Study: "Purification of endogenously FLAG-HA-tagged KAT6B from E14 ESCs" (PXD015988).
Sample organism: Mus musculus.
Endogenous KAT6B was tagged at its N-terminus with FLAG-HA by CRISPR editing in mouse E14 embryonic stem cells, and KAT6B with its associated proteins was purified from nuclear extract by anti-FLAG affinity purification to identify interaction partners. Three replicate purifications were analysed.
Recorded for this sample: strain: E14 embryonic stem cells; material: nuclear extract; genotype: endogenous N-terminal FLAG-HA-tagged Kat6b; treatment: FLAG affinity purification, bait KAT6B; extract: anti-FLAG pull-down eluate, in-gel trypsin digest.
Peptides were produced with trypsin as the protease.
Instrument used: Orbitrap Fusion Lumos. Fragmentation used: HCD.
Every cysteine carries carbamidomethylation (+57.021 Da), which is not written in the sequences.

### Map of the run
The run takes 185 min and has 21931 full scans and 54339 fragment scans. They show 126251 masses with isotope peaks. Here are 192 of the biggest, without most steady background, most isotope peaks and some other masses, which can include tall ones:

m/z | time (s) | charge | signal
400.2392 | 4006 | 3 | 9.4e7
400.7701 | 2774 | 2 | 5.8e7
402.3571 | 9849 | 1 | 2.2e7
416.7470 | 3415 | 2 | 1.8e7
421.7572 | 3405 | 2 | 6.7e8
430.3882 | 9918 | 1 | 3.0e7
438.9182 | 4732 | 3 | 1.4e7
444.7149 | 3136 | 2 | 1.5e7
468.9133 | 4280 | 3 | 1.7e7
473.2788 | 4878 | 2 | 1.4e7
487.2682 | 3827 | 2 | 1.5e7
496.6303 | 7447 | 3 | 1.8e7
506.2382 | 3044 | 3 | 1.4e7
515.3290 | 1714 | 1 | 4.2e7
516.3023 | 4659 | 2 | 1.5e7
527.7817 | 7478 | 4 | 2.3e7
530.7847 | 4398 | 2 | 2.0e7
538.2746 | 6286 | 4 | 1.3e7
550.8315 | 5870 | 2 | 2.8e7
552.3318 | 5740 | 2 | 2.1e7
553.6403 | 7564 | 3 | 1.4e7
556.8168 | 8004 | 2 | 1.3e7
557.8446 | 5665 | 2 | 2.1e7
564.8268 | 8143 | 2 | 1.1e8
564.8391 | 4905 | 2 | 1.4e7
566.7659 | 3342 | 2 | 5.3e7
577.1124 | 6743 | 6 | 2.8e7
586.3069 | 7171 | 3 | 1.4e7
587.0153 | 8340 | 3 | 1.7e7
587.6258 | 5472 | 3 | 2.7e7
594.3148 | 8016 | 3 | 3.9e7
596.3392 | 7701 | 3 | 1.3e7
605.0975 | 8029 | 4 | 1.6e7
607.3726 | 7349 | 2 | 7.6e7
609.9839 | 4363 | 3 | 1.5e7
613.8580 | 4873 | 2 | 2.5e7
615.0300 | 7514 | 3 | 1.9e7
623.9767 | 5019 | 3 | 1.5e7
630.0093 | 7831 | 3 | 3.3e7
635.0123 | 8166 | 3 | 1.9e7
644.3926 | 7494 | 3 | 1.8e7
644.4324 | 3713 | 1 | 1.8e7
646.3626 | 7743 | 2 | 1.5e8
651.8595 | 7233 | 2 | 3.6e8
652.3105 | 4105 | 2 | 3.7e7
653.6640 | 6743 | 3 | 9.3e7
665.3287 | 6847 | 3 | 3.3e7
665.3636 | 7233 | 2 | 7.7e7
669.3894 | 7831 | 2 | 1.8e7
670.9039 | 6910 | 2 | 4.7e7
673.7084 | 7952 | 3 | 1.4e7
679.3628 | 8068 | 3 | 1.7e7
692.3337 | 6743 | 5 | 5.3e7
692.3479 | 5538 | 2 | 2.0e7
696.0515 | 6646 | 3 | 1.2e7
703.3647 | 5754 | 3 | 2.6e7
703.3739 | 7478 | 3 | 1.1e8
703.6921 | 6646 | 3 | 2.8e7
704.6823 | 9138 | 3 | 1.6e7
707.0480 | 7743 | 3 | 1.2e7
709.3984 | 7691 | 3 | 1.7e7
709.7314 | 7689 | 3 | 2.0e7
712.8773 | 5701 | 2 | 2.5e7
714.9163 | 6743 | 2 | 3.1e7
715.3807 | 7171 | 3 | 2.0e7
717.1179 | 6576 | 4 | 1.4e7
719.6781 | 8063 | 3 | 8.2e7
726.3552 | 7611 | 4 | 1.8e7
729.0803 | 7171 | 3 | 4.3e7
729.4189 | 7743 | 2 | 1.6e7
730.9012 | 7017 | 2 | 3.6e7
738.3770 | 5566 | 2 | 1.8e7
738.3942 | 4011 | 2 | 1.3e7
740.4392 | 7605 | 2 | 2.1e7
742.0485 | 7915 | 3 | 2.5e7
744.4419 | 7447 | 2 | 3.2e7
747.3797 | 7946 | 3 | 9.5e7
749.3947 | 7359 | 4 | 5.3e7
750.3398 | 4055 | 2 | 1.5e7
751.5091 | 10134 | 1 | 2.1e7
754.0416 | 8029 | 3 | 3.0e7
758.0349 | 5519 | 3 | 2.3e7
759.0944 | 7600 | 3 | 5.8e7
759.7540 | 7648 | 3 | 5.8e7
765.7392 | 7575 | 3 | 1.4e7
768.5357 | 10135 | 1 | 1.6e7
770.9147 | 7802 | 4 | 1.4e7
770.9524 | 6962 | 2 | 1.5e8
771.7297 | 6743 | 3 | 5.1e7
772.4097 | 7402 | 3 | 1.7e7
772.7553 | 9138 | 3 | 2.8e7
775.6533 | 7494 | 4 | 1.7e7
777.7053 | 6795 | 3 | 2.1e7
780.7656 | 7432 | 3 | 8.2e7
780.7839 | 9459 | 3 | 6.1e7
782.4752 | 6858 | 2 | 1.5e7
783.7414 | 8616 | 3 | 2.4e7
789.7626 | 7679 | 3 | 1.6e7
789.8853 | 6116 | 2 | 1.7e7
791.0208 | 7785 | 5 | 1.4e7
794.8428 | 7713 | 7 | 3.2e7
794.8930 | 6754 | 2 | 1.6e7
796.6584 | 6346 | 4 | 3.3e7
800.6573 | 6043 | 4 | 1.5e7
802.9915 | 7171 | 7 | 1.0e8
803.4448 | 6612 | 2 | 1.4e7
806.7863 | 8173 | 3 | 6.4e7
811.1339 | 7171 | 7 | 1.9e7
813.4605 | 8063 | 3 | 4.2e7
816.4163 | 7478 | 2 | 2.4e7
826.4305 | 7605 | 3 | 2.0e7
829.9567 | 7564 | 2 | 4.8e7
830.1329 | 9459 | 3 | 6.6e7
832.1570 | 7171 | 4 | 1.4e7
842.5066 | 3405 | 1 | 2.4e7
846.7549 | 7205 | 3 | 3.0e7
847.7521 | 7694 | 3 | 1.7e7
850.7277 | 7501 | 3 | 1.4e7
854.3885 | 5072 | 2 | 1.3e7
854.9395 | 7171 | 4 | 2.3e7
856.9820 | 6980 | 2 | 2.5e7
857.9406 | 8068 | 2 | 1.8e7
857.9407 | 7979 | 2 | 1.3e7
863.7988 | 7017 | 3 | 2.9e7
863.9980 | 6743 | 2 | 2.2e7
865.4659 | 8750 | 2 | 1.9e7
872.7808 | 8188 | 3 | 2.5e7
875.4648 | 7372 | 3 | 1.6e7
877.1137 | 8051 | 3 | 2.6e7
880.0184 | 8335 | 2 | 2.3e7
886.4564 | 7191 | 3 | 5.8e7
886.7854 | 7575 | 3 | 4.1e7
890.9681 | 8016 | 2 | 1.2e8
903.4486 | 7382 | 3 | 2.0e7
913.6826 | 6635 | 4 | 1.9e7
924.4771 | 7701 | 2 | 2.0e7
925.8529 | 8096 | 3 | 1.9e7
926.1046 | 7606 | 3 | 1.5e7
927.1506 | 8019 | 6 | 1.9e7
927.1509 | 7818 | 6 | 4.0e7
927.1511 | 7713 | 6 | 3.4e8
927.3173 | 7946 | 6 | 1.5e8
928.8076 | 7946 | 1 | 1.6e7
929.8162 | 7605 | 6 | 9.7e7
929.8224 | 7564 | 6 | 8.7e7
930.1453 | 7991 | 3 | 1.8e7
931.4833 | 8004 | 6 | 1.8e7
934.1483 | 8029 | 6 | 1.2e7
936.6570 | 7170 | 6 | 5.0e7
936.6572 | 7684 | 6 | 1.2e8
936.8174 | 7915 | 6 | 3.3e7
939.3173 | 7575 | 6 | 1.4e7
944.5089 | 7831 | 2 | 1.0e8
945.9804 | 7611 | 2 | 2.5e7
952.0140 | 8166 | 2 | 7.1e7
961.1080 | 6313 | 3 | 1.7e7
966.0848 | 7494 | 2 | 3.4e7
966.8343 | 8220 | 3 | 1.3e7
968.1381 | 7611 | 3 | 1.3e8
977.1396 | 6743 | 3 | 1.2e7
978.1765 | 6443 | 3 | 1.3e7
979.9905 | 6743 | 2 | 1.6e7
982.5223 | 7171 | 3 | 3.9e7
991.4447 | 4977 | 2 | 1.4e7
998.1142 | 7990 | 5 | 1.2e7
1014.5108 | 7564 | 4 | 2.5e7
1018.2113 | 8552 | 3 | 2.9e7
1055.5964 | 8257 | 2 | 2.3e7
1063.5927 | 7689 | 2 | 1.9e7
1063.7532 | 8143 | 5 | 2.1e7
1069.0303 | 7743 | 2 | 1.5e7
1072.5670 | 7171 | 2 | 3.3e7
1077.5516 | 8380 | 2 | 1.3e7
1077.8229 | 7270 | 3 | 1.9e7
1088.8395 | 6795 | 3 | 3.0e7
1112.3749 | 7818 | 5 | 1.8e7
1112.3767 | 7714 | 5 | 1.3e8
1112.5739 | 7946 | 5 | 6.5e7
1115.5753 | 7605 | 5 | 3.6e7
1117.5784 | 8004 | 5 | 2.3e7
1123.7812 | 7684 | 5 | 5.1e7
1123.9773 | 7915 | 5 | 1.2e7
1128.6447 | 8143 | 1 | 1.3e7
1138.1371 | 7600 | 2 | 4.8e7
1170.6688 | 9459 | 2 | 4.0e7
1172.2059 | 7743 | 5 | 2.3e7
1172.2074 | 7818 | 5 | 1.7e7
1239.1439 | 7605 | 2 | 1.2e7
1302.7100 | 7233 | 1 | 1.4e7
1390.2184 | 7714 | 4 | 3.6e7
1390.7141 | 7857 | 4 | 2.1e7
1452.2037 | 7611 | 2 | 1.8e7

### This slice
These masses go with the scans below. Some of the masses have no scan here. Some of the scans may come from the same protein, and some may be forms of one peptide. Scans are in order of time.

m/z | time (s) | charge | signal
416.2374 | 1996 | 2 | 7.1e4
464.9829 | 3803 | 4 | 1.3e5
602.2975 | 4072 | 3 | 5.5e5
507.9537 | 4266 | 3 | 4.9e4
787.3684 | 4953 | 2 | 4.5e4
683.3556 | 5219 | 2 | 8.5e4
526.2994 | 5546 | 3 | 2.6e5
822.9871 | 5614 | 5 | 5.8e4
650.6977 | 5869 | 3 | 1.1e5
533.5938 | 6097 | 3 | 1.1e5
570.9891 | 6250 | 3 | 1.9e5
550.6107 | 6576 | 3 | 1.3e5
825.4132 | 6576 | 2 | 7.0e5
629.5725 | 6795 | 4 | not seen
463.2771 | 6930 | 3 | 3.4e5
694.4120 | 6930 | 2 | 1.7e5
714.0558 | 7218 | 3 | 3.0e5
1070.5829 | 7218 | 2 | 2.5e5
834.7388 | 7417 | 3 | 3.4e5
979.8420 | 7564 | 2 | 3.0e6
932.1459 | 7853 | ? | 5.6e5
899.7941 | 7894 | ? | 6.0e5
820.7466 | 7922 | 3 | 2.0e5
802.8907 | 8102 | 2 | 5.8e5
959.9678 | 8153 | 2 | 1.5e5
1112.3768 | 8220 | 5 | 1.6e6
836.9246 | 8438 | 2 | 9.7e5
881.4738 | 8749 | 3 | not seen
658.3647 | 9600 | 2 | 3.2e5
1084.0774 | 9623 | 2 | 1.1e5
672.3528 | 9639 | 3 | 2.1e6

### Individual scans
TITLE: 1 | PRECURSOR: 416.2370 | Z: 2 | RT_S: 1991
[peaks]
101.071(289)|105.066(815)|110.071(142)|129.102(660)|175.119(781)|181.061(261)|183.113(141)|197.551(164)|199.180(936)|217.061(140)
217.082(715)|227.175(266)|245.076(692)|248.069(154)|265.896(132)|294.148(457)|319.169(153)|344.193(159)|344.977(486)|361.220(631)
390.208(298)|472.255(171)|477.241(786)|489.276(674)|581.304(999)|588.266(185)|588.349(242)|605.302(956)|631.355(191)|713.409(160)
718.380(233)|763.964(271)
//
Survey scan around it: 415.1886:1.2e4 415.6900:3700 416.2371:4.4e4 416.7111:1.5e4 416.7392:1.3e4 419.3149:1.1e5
What each peak is: 175.119 (y1); 319.169 (y3); 390.208 (y4); 477.241 (y5); 605.302 (y6); 718.380 (y7); 227.175 (b2); 588.266 (y6-NH3); 294.148 (y6-H2O++); 199.180 (a2); 101.071 (Q immonium)
Best candidate: LLQSASGR (high, 99%)

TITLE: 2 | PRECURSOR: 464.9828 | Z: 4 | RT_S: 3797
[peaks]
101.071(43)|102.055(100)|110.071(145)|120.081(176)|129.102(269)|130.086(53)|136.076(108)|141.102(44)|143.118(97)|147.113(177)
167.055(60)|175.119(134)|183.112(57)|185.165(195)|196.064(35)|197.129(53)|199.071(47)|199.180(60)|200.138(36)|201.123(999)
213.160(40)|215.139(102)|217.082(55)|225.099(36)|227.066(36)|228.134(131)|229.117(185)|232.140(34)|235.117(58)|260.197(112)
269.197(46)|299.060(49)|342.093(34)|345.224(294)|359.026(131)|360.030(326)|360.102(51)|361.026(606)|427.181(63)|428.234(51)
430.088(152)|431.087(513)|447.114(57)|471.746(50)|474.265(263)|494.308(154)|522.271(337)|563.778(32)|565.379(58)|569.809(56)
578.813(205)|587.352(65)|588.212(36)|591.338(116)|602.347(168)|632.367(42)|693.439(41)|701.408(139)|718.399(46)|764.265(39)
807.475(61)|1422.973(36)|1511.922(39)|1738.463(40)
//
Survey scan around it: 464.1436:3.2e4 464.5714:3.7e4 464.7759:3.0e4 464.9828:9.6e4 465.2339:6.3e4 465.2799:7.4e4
What each peak is: 147.113 (y1); 260.197 (y2); 494.308 (y4); 718.399 (y6); 428.234 (y7++); 471.746 (y8++); 522.271 (y9++); 578.813 (y10++); 229.117 (b2); 588.212 (b5); 129.102 (y1-H2O); 130.086 (y1-NH3); 569.809 (y10-H2O++); 201.123 (a2); 342.093 (int. EDD-H2O); 360.102 (int. EDD); 102.055 (E immonium); 110.071 (H immonium)
Best candidate: DLEDDIITSHSHPHIK (high, 99%)
Likely co-fragmented peptide: LVRPVQNLELGR (3+, m/z 465.28): 175.119 (y1); 213.160 (b2); 232.140 (y2); 345.224 (y3); 474.265 (y4); 565.379 (b5); 587.352 (y5); 693.439 (b6)

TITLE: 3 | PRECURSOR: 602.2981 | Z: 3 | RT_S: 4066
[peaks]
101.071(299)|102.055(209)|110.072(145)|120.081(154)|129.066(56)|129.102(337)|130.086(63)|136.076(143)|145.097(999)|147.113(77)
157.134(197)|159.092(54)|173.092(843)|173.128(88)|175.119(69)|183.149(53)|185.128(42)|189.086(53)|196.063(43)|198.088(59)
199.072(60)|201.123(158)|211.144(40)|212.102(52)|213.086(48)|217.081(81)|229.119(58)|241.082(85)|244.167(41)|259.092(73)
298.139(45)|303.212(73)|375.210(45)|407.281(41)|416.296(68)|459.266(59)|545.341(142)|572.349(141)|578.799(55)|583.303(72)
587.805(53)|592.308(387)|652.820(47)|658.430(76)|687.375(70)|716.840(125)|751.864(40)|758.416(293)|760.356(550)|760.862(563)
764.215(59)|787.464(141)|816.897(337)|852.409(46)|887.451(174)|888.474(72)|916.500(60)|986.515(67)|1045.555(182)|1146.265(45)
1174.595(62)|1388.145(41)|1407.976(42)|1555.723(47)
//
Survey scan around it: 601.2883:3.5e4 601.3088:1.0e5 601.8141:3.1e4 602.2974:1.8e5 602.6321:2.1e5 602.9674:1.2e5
What each peak is: 147.113 (y1); 303.212 (y2); 416.296 (y3); 545.341 (y4); 658.430 (y5); 787.464 (y6); 916.500 (y7); 1045.555 (y8); 1174.595 (y9); 587.805 (y9++); 716.840 (y11++); 760.356 (y12++); 816.897 (y13++); 852.409 (y14++); 173.092 (b2); 129.102 (y1-H2O); 130.086 (y1-NH3); 578.799 (y9-H2O++); 145.097 (a2); 157.134 (int. AL-CO); 173.128 (int. LS-CO); 185.128 (int. AL); 189.086 (int. SE-CO); 199.072 (int. SE-H2O); 201.123 (int. LS); 217.081 (int. SE); 241.082 (int. EE-H2O); 259.092 (int. EE); 102.055 (E immonium); 760.862 (y12++ isotope)
Best candidate: TALSEEEEEELELRK (high, 99%)

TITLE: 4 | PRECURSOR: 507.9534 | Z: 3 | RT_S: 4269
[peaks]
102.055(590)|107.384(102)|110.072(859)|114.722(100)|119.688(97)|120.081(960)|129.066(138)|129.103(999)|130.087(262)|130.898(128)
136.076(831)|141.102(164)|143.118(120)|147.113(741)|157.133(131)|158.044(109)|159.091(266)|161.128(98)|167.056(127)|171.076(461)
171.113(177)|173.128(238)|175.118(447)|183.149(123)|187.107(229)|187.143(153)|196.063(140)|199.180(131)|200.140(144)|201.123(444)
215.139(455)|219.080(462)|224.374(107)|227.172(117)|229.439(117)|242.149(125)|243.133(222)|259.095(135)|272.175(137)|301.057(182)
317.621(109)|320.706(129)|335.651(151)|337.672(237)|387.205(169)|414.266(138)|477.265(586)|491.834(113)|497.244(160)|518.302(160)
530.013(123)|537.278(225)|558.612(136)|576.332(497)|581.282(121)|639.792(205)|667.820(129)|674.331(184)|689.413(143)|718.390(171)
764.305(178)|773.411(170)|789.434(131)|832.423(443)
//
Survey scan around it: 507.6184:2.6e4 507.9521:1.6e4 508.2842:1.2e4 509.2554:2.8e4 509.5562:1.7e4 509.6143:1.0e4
What each peak is: 147.113 (y1); 477.265 (y5); 576.332 (y6); 689.413 (y7); 518.302 (b4); 718.390 (b6); 832.423 (b7); 129.103 (y1-H2O); 130.087 (y1-NH3); 187.107 (y4-NH3++); 102.055 (E immonium); 120.081 (F immonium)
Best candidate: RIFTEANLVSVGSK as its M+1 isotope (fairly high, 90%)

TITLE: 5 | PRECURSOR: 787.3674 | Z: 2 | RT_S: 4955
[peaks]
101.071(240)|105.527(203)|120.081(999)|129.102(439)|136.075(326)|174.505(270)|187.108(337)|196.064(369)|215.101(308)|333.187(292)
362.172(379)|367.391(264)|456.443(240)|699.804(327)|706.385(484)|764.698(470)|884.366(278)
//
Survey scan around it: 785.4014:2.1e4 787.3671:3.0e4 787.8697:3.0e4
What each peak is: 333.187 (y3); 706.385 (y6); 215.101 (b2); 362.172 (b3); 187.108 (a2); 120.081 (F immonium); 136.075 (Y immonium)
Best candidate: DVFASNSM(ox)PYIGTR (fairly high, 90%)

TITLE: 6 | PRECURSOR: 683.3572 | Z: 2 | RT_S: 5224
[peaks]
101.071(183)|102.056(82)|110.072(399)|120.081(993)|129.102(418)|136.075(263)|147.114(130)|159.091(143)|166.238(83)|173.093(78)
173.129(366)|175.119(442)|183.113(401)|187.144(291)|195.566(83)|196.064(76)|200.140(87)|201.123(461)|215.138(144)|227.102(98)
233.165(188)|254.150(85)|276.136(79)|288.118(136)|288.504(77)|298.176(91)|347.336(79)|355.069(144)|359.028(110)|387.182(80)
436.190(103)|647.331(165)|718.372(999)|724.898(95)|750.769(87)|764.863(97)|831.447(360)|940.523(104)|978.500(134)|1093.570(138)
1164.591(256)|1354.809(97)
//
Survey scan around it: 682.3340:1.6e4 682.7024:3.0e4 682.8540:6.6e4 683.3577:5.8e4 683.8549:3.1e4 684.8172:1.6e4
What each peak is: 175.119 (y1); 831.447 (y7); 978.500 (y8); 1164.591 (y10); 201.123 (b2); 387.182 (b4); 647.331 (b6); 718.372 (b7); 183.113 (b2-H2O); 254.150 (b3-H2O); 173.129 (a2); 173.093 (int. TA); 288.118 (int. TAD); 101.071 (Q immonium); 120.081 (F immonium)
Best candidate: VTADFIAQACLR as its M+1 isotope (high, 99%)

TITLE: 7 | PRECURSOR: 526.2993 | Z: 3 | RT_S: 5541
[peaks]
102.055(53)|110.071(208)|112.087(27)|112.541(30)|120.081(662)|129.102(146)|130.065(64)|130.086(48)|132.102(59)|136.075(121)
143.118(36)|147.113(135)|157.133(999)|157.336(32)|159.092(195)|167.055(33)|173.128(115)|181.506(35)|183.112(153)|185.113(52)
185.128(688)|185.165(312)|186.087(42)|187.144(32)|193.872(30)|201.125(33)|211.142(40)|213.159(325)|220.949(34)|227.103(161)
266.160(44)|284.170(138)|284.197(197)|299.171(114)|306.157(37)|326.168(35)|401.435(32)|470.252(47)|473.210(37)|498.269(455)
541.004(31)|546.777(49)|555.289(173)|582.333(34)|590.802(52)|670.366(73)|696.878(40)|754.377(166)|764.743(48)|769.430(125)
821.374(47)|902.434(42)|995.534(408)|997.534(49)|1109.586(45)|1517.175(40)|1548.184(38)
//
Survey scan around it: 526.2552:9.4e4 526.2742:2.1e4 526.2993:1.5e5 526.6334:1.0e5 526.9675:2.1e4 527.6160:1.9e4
What each peak is: 147.113 (y1); 284.170 (y2); 470.252 (y3); 670.366 (y5); 769.430 (y6); 995.534 (y8); 498.269 (y8++); 1109.586 (y9); 555.289 (y9++); 590.802 (y10++); 696.878 (y12++); 185.128 (b2); 284.197 (b3); 129.102 (y1-H2O); 130.086 (y1-NH3); 266.160 (y2-H2O); 546.777 (y9-NH3++); 157.133 (a2); 173.128 (int. SL-CO); 183.112 (int. SL-H2O); 185.165 (int. LV-CO); 186.087 (int. AN); 201.125 (int. SL); 213.159 (int. LV); 227.103 (int. PE); 299.171 (int. LAN); 326.168 (int. PEV); 102.055 (E immonium); 110.071 (H immonium); 159.092 (W immonium)
Best candidate: ALVLANPEVSLWHK (high, 99%)

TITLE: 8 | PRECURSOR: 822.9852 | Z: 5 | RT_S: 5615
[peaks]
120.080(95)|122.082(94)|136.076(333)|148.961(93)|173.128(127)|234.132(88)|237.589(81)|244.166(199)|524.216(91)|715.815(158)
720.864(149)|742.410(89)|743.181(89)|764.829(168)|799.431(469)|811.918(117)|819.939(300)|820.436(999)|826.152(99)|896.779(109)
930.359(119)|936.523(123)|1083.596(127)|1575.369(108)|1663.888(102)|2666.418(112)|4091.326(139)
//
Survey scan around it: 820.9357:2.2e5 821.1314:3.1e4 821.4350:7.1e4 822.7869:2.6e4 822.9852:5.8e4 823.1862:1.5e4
What each peak is: 244.166 (y2); 742.410 (y7); 799.431 (y8); 1083.596 (y11); 120.080 (F immonium); 136.076 (Y immonium)
Best candidate: QEYMQNCEHLLLGNTQAFHHVDQTMGNIGGQEALPK as its M+2 isotope (very low, 35%) / QEYMQN(deam)CEHLLLGNTQAFHHVDQTMGNIGGQEALPK as its M+1 isotope (very low, 10%) / QEYMQNCEHLLLGN(deam)TQAFHHVDQTMGNIGGQEALPK as its M+1 isotope (very low, 5%)
Either deamidation, or the instrument picked a heavier isotope.

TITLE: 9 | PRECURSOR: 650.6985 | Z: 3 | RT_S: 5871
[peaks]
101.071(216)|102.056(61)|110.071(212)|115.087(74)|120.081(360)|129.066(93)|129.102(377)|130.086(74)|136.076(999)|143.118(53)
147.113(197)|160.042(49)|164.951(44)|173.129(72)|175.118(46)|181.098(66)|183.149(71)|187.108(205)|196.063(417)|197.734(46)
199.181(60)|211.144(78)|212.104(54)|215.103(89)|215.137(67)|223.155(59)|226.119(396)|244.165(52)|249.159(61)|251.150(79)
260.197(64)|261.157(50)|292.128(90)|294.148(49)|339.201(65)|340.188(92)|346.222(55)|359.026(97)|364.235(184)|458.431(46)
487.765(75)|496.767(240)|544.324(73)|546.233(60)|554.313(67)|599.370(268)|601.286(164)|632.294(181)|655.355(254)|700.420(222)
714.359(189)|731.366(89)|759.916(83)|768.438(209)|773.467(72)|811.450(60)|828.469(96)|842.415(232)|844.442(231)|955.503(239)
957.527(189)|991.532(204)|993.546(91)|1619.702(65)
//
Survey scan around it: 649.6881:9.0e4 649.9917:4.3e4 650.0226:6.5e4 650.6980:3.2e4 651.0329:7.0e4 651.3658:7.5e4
What each peak is: 147.113 (y1); 261.157 (y2); 632.294 (y5); 731.366 (y6); 844.442 (y7); 957.527 (y8); 251.150 (b2); 364.235 (b3); 655.355 (b5); 768.438 (b6); 993.546 (b8); 129.102 (y1-H2O); 130.086 (y1-NH3); 346.222 (b3-H2O); 223.155 (a2); 339.201 (int. QIP); 101.071 (Q immonium); 102.056 (E immonium); 110.071 (H immonium); 136.076 (Y immonium)
Best candidate: HLIYQIPQLLVNQENK (high, 99%)

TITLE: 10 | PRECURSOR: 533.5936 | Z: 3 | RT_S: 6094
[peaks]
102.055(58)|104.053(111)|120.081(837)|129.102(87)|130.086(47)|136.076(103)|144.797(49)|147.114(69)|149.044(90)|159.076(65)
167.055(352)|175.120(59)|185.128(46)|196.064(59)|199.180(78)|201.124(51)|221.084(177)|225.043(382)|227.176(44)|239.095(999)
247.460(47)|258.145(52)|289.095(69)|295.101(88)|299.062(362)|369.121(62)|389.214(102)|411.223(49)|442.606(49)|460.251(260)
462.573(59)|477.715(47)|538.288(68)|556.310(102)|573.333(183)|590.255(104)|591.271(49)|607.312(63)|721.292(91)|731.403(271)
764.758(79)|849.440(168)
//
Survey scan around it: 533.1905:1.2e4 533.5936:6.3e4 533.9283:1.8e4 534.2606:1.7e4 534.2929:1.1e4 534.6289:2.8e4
What each peak is: 147.114 (y1); 389.214 (y3); 460.251 (y4); 573.333 (y5); 731.403 (y7); 590.255 (b5); 721.292 (b6); 129.102 (y1-H2O); 130.086 (y1-NH3); 258.145 (y2-NH3); 556.310 (y5-NH3); 104.053 (M immonium); 120.081 (F immonium)
Best candidate: TTVCQMFSALANQK (high, 99%)

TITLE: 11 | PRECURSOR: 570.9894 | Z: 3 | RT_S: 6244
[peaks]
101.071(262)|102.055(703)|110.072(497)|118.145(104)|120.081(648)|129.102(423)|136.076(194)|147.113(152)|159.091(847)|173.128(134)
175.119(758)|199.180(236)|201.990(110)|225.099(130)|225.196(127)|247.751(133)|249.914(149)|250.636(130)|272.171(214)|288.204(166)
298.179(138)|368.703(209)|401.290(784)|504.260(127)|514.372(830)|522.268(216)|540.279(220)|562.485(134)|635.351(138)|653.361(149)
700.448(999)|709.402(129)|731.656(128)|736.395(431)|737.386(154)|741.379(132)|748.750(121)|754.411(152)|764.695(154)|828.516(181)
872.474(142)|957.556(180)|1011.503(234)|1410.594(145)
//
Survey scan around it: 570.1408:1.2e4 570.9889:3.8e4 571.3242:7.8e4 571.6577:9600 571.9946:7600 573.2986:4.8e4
What each peak is: 175.119 (y1); 288.204 (y2); 401.290 (y3); 514.372 (y4); 700.448 (y5); 828.516 (y6); 957.556 (y7); 225.099 (b2); 540.279 (b5); 653.361 (b6); 754.411 (b7); 1011.503 (b9); 522.268 (b5-H2O); 635.351 (b6-H2O); 736.395 (b7-H2O); 368.703 (b7-H2O++); 101.071 (Q immonium); 102.055 (E immonium); 110.072 (H immonium); 159.091 (W immonium)
Best candidate: HSLTTLTEQWIILR (high, 99%)

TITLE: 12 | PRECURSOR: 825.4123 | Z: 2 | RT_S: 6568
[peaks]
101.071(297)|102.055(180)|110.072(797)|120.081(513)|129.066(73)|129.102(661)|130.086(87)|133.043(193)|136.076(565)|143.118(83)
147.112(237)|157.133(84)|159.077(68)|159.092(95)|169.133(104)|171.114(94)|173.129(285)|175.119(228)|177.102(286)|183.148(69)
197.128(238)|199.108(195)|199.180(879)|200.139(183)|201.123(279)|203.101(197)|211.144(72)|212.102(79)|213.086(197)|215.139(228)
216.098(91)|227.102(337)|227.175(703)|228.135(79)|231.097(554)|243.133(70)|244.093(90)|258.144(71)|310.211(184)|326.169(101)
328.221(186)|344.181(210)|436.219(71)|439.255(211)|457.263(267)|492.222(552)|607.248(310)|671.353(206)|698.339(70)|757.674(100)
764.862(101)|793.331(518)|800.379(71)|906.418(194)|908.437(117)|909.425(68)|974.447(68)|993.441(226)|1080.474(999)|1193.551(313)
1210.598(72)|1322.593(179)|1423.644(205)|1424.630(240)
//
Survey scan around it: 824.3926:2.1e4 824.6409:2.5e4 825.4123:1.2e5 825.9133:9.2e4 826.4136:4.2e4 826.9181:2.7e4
What each peak is: 147.112 (y1); 492.222 (y4); 607.248 (y5); 793.331 (y6); 906.418 (y7); 993.441 (y8); 1080.474 (y9); 1193.551 (y10); 1322.593 (y11); 1423.644 (y12); 227.175 (b2); 328.221 (b3); 457.263 (b4); 129.102 (y1-H2O); 130.086 (y1-NH3); 258.144 (y2-NH3); 310.211 (b3-H2O); 439.255 (b4-H2O); 199.180 (a2); 173.129 (int. IS-CO); 197.128 (int. LT-H2O); 201.123 (int. IS); 203.101 (int. TE-CO); 213.086 (int. TE-H2O); 215.139 (int. LT); 231.097 (int. TE); 243.133 (int. EI); 326.169 (int. LTE-H2O); 344.181 (int. LTE); 101.071 (Q immonium); 102.055 (E immonium); 133.043 (C(cam) immonium); 159.092 (W immonium)
Best candidate: LLTEISSLWDGCQK (high, 99%)

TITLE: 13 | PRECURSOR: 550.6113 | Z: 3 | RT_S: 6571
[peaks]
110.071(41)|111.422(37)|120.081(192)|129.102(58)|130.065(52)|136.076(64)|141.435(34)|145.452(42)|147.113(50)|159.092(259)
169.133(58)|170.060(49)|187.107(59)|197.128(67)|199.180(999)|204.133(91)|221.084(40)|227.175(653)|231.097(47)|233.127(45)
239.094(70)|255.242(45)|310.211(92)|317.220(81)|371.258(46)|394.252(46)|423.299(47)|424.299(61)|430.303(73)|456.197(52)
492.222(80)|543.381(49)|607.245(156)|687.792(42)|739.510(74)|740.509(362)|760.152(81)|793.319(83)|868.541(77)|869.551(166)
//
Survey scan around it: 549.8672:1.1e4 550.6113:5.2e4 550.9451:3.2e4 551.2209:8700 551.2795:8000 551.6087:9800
The same neutral mass as scan 12, in a different charge state and at about the same time. The peaks in common include that scan's b2, y1, y4, y5 and y6.
What each peak is: 147.113 (y1); 492.222 (y4); 607.245 (y5); 793.319 (y6); 227.175 (b2); 129.102 (y1-H2O); 310.211 (b3-H2O); 199.180 (a2); 231.097 (int. TE); 159.092 (W immonium)
Best candidate: LLTEISSLWDGCQK (fairly high, 90%)

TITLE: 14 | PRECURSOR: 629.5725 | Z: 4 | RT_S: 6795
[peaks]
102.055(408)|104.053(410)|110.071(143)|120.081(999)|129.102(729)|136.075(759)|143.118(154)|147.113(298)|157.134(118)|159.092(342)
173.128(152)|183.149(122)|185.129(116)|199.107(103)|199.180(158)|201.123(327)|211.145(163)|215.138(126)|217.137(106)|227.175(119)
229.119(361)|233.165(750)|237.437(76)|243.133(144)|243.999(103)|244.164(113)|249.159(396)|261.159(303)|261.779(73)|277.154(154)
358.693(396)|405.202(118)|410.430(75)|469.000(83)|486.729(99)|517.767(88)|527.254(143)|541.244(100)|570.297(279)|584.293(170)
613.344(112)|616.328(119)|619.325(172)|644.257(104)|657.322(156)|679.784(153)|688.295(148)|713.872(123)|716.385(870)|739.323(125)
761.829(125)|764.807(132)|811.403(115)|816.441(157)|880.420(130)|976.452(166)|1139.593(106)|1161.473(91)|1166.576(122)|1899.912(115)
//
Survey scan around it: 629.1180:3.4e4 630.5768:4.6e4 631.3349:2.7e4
What each peak is: 147.113 (y1); 405.202 (y3); 619.325 (y5); 716.385 (y6); 358.693 (y6++); 976.452 (y8); 261.159 (b2); 657.322 (b11++); 713.872 (b12++); 129.102 (y1-H2O); 233.165 (a2); 102.055 (E immonium); 104.053 (M immonium); 110.071 (H immonium); 120.081 (F immonium)
Best candidate: LFPLHEKDFADILMEPTLEEK (fairly high, 90%)

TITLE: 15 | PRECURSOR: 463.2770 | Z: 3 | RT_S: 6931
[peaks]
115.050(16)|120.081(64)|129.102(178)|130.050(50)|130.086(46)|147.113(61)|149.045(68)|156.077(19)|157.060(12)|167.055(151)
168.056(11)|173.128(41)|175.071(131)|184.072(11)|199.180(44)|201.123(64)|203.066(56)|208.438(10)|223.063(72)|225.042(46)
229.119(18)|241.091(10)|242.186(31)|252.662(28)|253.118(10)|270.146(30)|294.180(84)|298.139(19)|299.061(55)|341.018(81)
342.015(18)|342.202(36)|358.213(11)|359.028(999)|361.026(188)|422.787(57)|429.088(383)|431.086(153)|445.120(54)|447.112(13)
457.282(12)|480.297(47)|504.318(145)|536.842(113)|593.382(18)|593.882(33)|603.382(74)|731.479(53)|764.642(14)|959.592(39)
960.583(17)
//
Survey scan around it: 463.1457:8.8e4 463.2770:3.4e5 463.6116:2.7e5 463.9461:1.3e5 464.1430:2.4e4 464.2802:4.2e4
What each peak is: 147.113 (y1); 294.180 (y2); 504.318 (y4); 252.662 (y4++); 603.382 (y5); 731.479 (y6); 422.787 (y7++); 959.592 (y8); 480.297 (y8++); 536.842 (y9++); 593.382 (y10++); 203.066 (b2); 129.102 (y1-H2O); 130.086 (y1-NH3); 298.139 (b3-H2O); 175.071 (a2); 342.202 (int. ILD); 358.213 (int. PIF); 457.282 (int. VPIF); 120.081 (F immonium)
Best candidate: DSILDIKVPIFK (high, 99%)

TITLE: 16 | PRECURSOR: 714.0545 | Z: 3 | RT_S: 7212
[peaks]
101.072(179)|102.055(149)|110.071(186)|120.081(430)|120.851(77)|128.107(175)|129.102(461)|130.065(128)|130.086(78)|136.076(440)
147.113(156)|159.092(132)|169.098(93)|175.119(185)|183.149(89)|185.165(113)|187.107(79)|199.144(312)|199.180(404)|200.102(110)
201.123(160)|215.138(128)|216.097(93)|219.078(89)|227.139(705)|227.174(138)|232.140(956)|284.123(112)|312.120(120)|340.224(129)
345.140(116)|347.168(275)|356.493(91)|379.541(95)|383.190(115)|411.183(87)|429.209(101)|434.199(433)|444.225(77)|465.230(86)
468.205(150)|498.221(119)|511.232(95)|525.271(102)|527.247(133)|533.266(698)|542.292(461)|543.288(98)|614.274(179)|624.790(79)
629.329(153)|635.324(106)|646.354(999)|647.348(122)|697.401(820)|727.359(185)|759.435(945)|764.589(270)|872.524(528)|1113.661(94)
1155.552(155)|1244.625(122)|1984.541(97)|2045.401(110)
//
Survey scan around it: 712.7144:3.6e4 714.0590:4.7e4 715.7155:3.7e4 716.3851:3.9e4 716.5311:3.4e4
What each peak is: 175.119 (y1); 232.140 (y2); 347.168 (y3); 434.199 (y4); 533.266 (y5); 646.354 (y6); 759.435 (y7); 872.524 (y8); 1113.661 (y10); 647.348 (y18+++); 201.123 (b2); 542.292 (b5); 629.329 (b6); 1155.552 (b11); 525.271 (b5-NH3); 169.098 (int. VS-H2O); 187.107 (int. VS); 199.180 (int. LL-CO); 200.102 (int. AQ); 216.097 (int. SQ); 227.174 (int. LL); 429.209 (int. SQNV); 527.247 (int. PETAQ); 101.072 (Q immonium); 102.055 (E immonium)
Best candidate: LSQNVSPETAQLLLIVSDGR (high, 99%)

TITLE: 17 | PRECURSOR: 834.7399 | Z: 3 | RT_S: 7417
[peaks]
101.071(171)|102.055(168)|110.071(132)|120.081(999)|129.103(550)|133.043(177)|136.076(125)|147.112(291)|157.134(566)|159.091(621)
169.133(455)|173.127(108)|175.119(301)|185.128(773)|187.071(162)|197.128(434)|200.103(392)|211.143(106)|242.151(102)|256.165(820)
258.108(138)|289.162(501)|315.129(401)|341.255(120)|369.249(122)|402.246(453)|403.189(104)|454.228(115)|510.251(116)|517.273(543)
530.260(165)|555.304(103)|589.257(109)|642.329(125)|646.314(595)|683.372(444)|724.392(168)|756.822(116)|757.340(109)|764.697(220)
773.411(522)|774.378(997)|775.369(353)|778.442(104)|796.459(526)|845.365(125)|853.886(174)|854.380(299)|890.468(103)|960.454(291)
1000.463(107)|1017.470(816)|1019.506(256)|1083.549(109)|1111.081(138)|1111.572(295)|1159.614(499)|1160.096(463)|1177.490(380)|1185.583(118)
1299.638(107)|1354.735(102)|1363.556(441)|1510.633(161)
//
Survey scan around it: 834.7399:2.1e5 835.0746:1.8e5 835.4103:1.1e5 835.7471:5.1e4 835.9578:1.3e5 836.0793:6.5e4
What each peak is: 175.119 (y1); 289.162 (y2); 402.246 (y3); 517.273 (y4); 646.314 (y5); 774.378 (y6); 960.454 (y7); 1017.470 (y8); 589.257 (y9++); 1363.556 (y11); 1510.633 (y12); 853.886 (y14++); 185.128 (b2); 256.165 (b3); 369.249 (b4); 683.372 (b7); 796.459 (b8); 757.340 (y6-NH3); 845.365 (y14-NH3++); 778.442 (b8-H2O); 157.134 (a2); 341.255 (a4); 169.133 (int. PV-CO); 187.071 (int. GE); 197.128 (int. PV); 211.143 (int. LP); 242.151 (int. QL); 258.108 (int. EQ); 315.129 (int. GEQ); 530.260 (int. PVFGE); 101.071 (Q immonium); 102.055 (E immonium); 120.081 (F immonium); 133.043 (C(cam) immonium); 159.091 (W immonium); 854.380 (y14++ isotope)
Best candidate: ALAIGEQLPVFGECGWQEDINR (high, 99%)

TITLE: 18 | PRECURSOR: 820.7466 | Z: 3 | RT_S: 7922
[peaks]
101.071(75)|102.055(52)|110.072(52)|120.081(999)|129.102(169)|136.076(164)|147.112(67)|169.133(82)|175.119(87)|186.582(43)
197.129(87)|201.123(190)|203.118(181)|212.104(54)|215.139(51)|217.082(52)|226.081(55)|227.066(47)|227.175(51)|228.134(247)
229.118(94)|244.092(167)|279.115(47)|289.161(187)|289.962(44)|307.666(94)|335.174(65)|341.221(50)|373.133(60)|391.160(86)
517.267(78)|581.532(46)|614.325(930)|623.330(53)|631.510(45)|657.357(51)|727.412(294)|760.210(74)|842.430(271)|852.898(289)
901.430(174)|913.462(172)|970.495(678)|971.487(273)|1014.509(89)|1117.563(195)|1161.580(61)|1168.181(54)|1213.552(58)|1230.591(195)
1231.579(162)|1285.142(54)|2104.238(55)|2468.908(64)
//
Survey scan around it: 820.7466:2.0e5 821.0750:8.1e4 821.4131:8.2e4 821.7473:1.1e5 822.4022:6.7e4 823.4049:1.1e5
What each peak is: 175.119 (y1); 289.161 (y3); 517.267 (y5); 614.325 (y6); 307.666 (y6++); 727.412 (y7); 842.430 (y8); 970.495 (y10); 1117.563 (y11); 228.134 (b2); 341.221 (b3); 901.430 (b8); 1014.509 (b9); 1230.591 (b11); 1213.552 (b11-NH3); 169.133 (int. PV-CO); 197.129 (int. PV); 201.123 (int. LS); 215.139 (int. IT); 217.082 (int. SE); 229.118 (int. DI); 244.092 (int. GAD); 391.160 (int. FGAD); 101.071 (Q immonium); 102.055 (E immonium); 120.081 (F immonium)
Best candidate: INLSEQTDITDLFGADLPVEGGR (high, 99%)

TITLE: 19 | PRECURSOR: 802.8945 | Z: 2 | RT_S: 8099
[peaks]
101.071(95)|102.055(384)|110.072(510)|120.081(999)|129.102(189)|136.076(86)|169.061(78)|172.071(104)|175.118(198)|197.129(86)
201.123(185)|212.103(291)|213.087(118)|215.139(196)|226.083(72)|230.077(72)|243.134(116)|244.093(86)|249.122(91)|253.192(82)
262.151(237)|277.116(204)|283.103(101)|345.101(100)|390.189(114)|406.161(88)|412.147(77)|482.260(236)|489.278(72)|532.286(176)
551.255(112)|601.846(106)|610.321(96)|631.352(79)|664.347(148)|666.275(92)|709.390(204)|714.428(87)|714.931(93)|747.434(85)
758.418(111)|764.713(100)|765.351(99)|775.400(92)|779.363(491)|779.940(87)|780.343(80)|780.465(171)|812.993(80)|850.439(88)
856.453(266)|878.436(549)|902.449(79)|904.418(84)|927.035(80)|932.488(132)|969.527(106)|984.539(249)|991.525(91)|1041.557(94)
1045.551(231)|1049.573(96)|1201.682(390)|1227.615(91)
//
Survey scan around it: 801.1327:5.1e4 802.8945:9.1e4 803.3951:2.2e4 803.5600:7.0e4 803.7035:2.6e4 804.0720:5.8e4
What each peak is: 482.260 (y4); 610.321 (y5); 709.390 (y6); 856.453 (y7); 969.527 (y8); 1227.615 (y10); 129.102 (y1-H2O); 213.087 (b2-H2O); 102.055 (a1); 406.161 (int. FEE); 101.071 (Q immonium); 120.081 (F immonium)
Best candidate: ETFEELFVQTFSK (high, 99%)

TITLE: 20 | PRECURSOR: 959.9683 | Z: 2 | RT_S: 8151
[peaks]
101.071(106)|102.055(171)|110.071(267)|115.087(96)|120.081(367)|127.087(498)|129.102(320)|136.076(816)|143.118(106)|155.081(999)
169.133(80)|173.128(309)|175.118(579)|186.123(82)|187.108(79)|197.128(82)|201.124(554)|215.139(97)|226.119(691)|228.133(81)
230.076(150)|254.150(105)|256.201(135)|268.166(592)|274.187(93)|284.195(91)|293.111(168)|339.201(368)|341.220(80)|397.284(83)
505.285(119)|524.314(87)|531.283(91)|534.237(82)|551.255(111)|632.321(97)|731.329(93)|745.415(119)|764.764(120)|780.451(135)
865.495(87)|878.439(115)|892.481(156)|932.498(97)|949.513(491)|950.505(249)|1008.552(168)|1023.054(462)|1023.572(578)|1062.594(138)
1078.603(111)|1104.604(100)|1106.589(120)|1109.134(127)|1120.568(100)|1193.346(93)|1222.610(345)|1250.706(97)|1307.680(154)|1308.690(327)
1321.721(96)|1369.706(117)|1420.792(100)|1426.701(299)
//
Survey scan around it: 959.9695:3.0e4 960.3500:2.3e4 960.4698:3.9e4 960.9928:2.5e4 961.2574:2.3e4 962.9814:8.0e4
What each peak is: 175.118 (y1); 531.283 (y4); 632.321 (y5); 745.415 (y6); 892.481 (y7); 949.513 (y8); 1062.594 (y9); 1222.610 (y10); 1369.706 (y11); 1426.701 (y12); 201.124 (b2); 932.498 (y8-NH3); 173.128 (a2); 101.071 (Q immonium); 102.055 (E immonium); 120.081 (F immonium); 136.076 (Y immonium)
Best candidate: SLYEGFCLGFLTQLDR (high, 99%)

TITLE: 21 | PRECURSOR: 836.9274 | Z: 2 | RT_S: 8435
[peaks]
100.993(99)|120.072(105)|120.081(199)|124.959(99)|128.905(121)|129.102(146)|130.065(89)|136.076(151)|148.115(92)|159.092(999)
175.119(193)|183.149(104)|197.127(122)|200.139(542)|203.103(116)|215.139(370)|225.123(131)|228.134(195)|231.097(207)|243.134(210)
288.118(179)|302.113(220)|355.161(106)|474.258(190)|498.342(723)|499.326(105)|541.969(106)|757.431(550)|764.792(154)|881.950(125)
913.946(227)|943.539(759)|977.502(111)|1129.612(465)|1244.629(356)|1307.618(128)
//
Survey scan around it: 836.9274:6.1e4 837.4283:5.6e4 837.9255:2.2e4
What each peak is: 175.119 (y1); 498.342 (y4); 757.431 (y6); 943.539 (y8); 1129.612 (y9); 1244.629 (y10); 243.134 (b2); 225.123 (b2-H2O); 215.139 (a2); 197.127 (int. VP); 302.113 (int. WD); 159.092 (W immonium)
Best candidate: ELWDWSVCVPLLR (high, 99%)

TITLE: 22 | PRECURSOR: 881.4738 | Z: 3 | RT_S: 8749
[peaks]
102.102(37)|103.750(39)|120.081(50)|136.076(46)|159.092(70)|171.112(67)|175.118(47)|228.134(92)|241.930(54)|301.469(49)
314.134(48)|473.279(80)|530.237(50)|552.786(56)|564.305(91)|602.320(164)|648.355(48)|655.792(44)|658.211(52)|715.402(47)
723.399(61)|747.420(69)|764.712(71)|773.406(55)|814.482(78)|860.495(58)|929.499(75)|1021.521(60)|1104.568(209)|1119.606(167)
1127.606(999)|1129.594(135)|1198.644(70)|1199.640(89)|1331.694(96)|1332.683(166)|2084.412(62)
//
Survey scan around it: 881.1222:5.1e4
What each peak is: 175.118 (y1); 473.279 (y4); 602.320 (y5); 715.402 (y6); 814.482 (y7); 929.499 (y8); 1127.606 (y10); 564.305 (y10++); 1198.644 (y11); 648.355 (b5); 747.420 (b6); 860.495 (b7); 1104.568 (b9); 552.786 (b9++); 1331.694 (b11); 1199.640 (b10-H2O); 228.134 (int. LN); 314.134 (int. PTD); 136.076 (Y immonium); 159.092 (W immonium)
Best candidate: KGYWIVLDELNLAPTDVLEALNR (high, 99%)

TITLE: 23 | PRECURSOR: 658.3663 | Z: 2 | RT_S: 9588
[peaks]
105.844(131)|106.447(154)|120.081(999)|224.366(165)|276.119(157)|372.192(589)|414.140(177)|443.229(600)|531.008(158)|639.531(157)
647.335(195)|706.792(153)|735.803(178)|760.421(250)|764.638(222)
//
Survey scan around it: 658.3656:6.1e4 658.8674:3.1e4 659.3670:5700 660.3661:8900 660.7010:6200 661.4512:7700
What each peak is: 647.335 (y6); 760.421 (y7); 372.192 (b3); 443.229 (b4); 120.081 (F immonium)
Best candidate: (pyro)-QLFALLESVANK (fairly high, 90%)

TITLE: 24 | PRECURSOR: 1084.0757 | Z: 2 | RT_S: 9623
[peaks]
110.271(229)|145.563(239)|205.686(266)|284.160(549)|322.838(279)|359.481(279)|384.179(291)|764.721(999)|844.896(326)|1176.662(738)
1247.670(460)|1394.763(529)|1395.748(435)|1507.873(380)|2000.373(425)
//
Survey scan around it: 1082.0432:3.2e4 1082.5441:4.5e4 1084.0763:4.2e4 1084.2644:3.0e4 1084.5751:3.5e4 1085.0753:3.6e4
What each peak is: 1176.662 (y11); 1394.763 (y13); 1507.873 (y14)
Best candidate: MTENALLFAFVEGTLAQAIK (low, 60%)

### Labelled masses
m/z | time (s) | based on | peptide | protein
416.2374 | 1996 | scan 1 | LLQSASGR | Mdn1
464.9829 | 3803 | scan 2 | DLEDDIITSHSHPHIK | Mdn1
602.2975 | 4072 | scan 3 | TALSEEEEEELELRK | Mdn1
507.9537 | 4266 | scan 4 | RIFTEANLVSVGSK as its M+1 isotope | Mdn1
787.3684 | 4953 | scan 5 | DVFASNSM(ox)PYIGTR | Mdn1
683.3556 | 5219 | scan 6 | VTADFIAQACLR as its M+1 isotope | Mdn1
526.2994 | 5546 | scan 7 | ALVLANPEVSLWHK | Mdn1
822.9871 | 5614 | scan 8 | QEYMQNCEHLLLGNTQAFHHVDQTMGNIGGQEALPK as its M+2 isotope (only a guess) | Mdn1, if the peptide is right
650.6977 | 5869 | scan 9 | HLIYQIPQLLVNQENK | Mdn1
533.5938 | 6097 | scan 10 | TTVCQMFSALANQK | Mdn1
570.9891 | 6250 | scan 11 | HSLTTLTEQWIILR | Mdn1
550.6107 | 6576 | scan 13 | LLTEISSLWDGCQK | Mdn1
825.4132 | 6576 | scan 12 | LLTEISSLWDGCQK | Mdn1
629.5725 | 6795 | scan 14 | LFPLHEKDFADILMEPTLEEK | Mdn1
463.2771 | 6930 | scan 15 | DSILDIKVPIFK | Mdn1
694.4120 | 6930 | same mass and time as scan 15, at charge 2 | DSILDIKVPIFK | Mdn1
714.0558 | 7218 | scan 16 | LSQNVSPETAQLLLIVSDGR | Mdn1
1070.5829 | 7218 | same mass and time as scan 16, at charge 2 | LSQNVSPETAQLLLIVSDGR | Mdn1
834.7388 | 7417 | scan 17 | ALAIGEQLPVFGECGWQEDINR | Mdn1
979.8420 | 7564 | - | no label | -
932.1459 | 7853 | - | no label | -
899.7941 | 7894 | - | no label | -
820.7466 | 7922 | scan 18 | INLSEQTDITDLFGADLPVEGGR | Mdn1
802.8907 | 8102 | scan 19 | ETFEELFVQTFSK | Mdn1
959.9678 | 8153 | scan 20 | SLYEGFCLGFLTQLDR | Mdn1
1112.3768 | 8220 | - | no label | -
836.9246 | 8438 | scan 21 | ELWDWSVCVPLLR | Mdn1
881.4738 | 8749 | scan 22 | KGYWIVLDELNLAPTDVLEALNR | Mdn1
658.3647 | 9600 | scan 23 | (pyro)-QLFALLESVANK | Mdn1
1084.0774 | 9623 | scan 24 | MTENALLFAFVEGTLAQAIK (uncertain) | Mdn1, if the peptide is right
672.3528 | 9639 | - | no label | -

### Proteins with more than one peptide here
- Scans 1, 2, 3, 4, 5, 6, 7, 9, 10, 11, 12, 13, 14, 15, 16, 17, 18, 19, 20, 21, 22 and 23: 21 peptides of Midasin (Mdn1, A2ANY6). These scans cover residues 165-177, 234-247, 727-739, 981-996, 1140-1162, 1393-1406, 1772-1794, 1991-2004, 2205-2212, 2617-2628, 2638-2651, 2749-2764, 2821-2842, 2939-2950, 3271-3286, 3553-3588, 4172-4185, 4232-4245, 5473-5492 and 5528-5539 of its 5589 residues. Scans 8 and 24 may belong here too.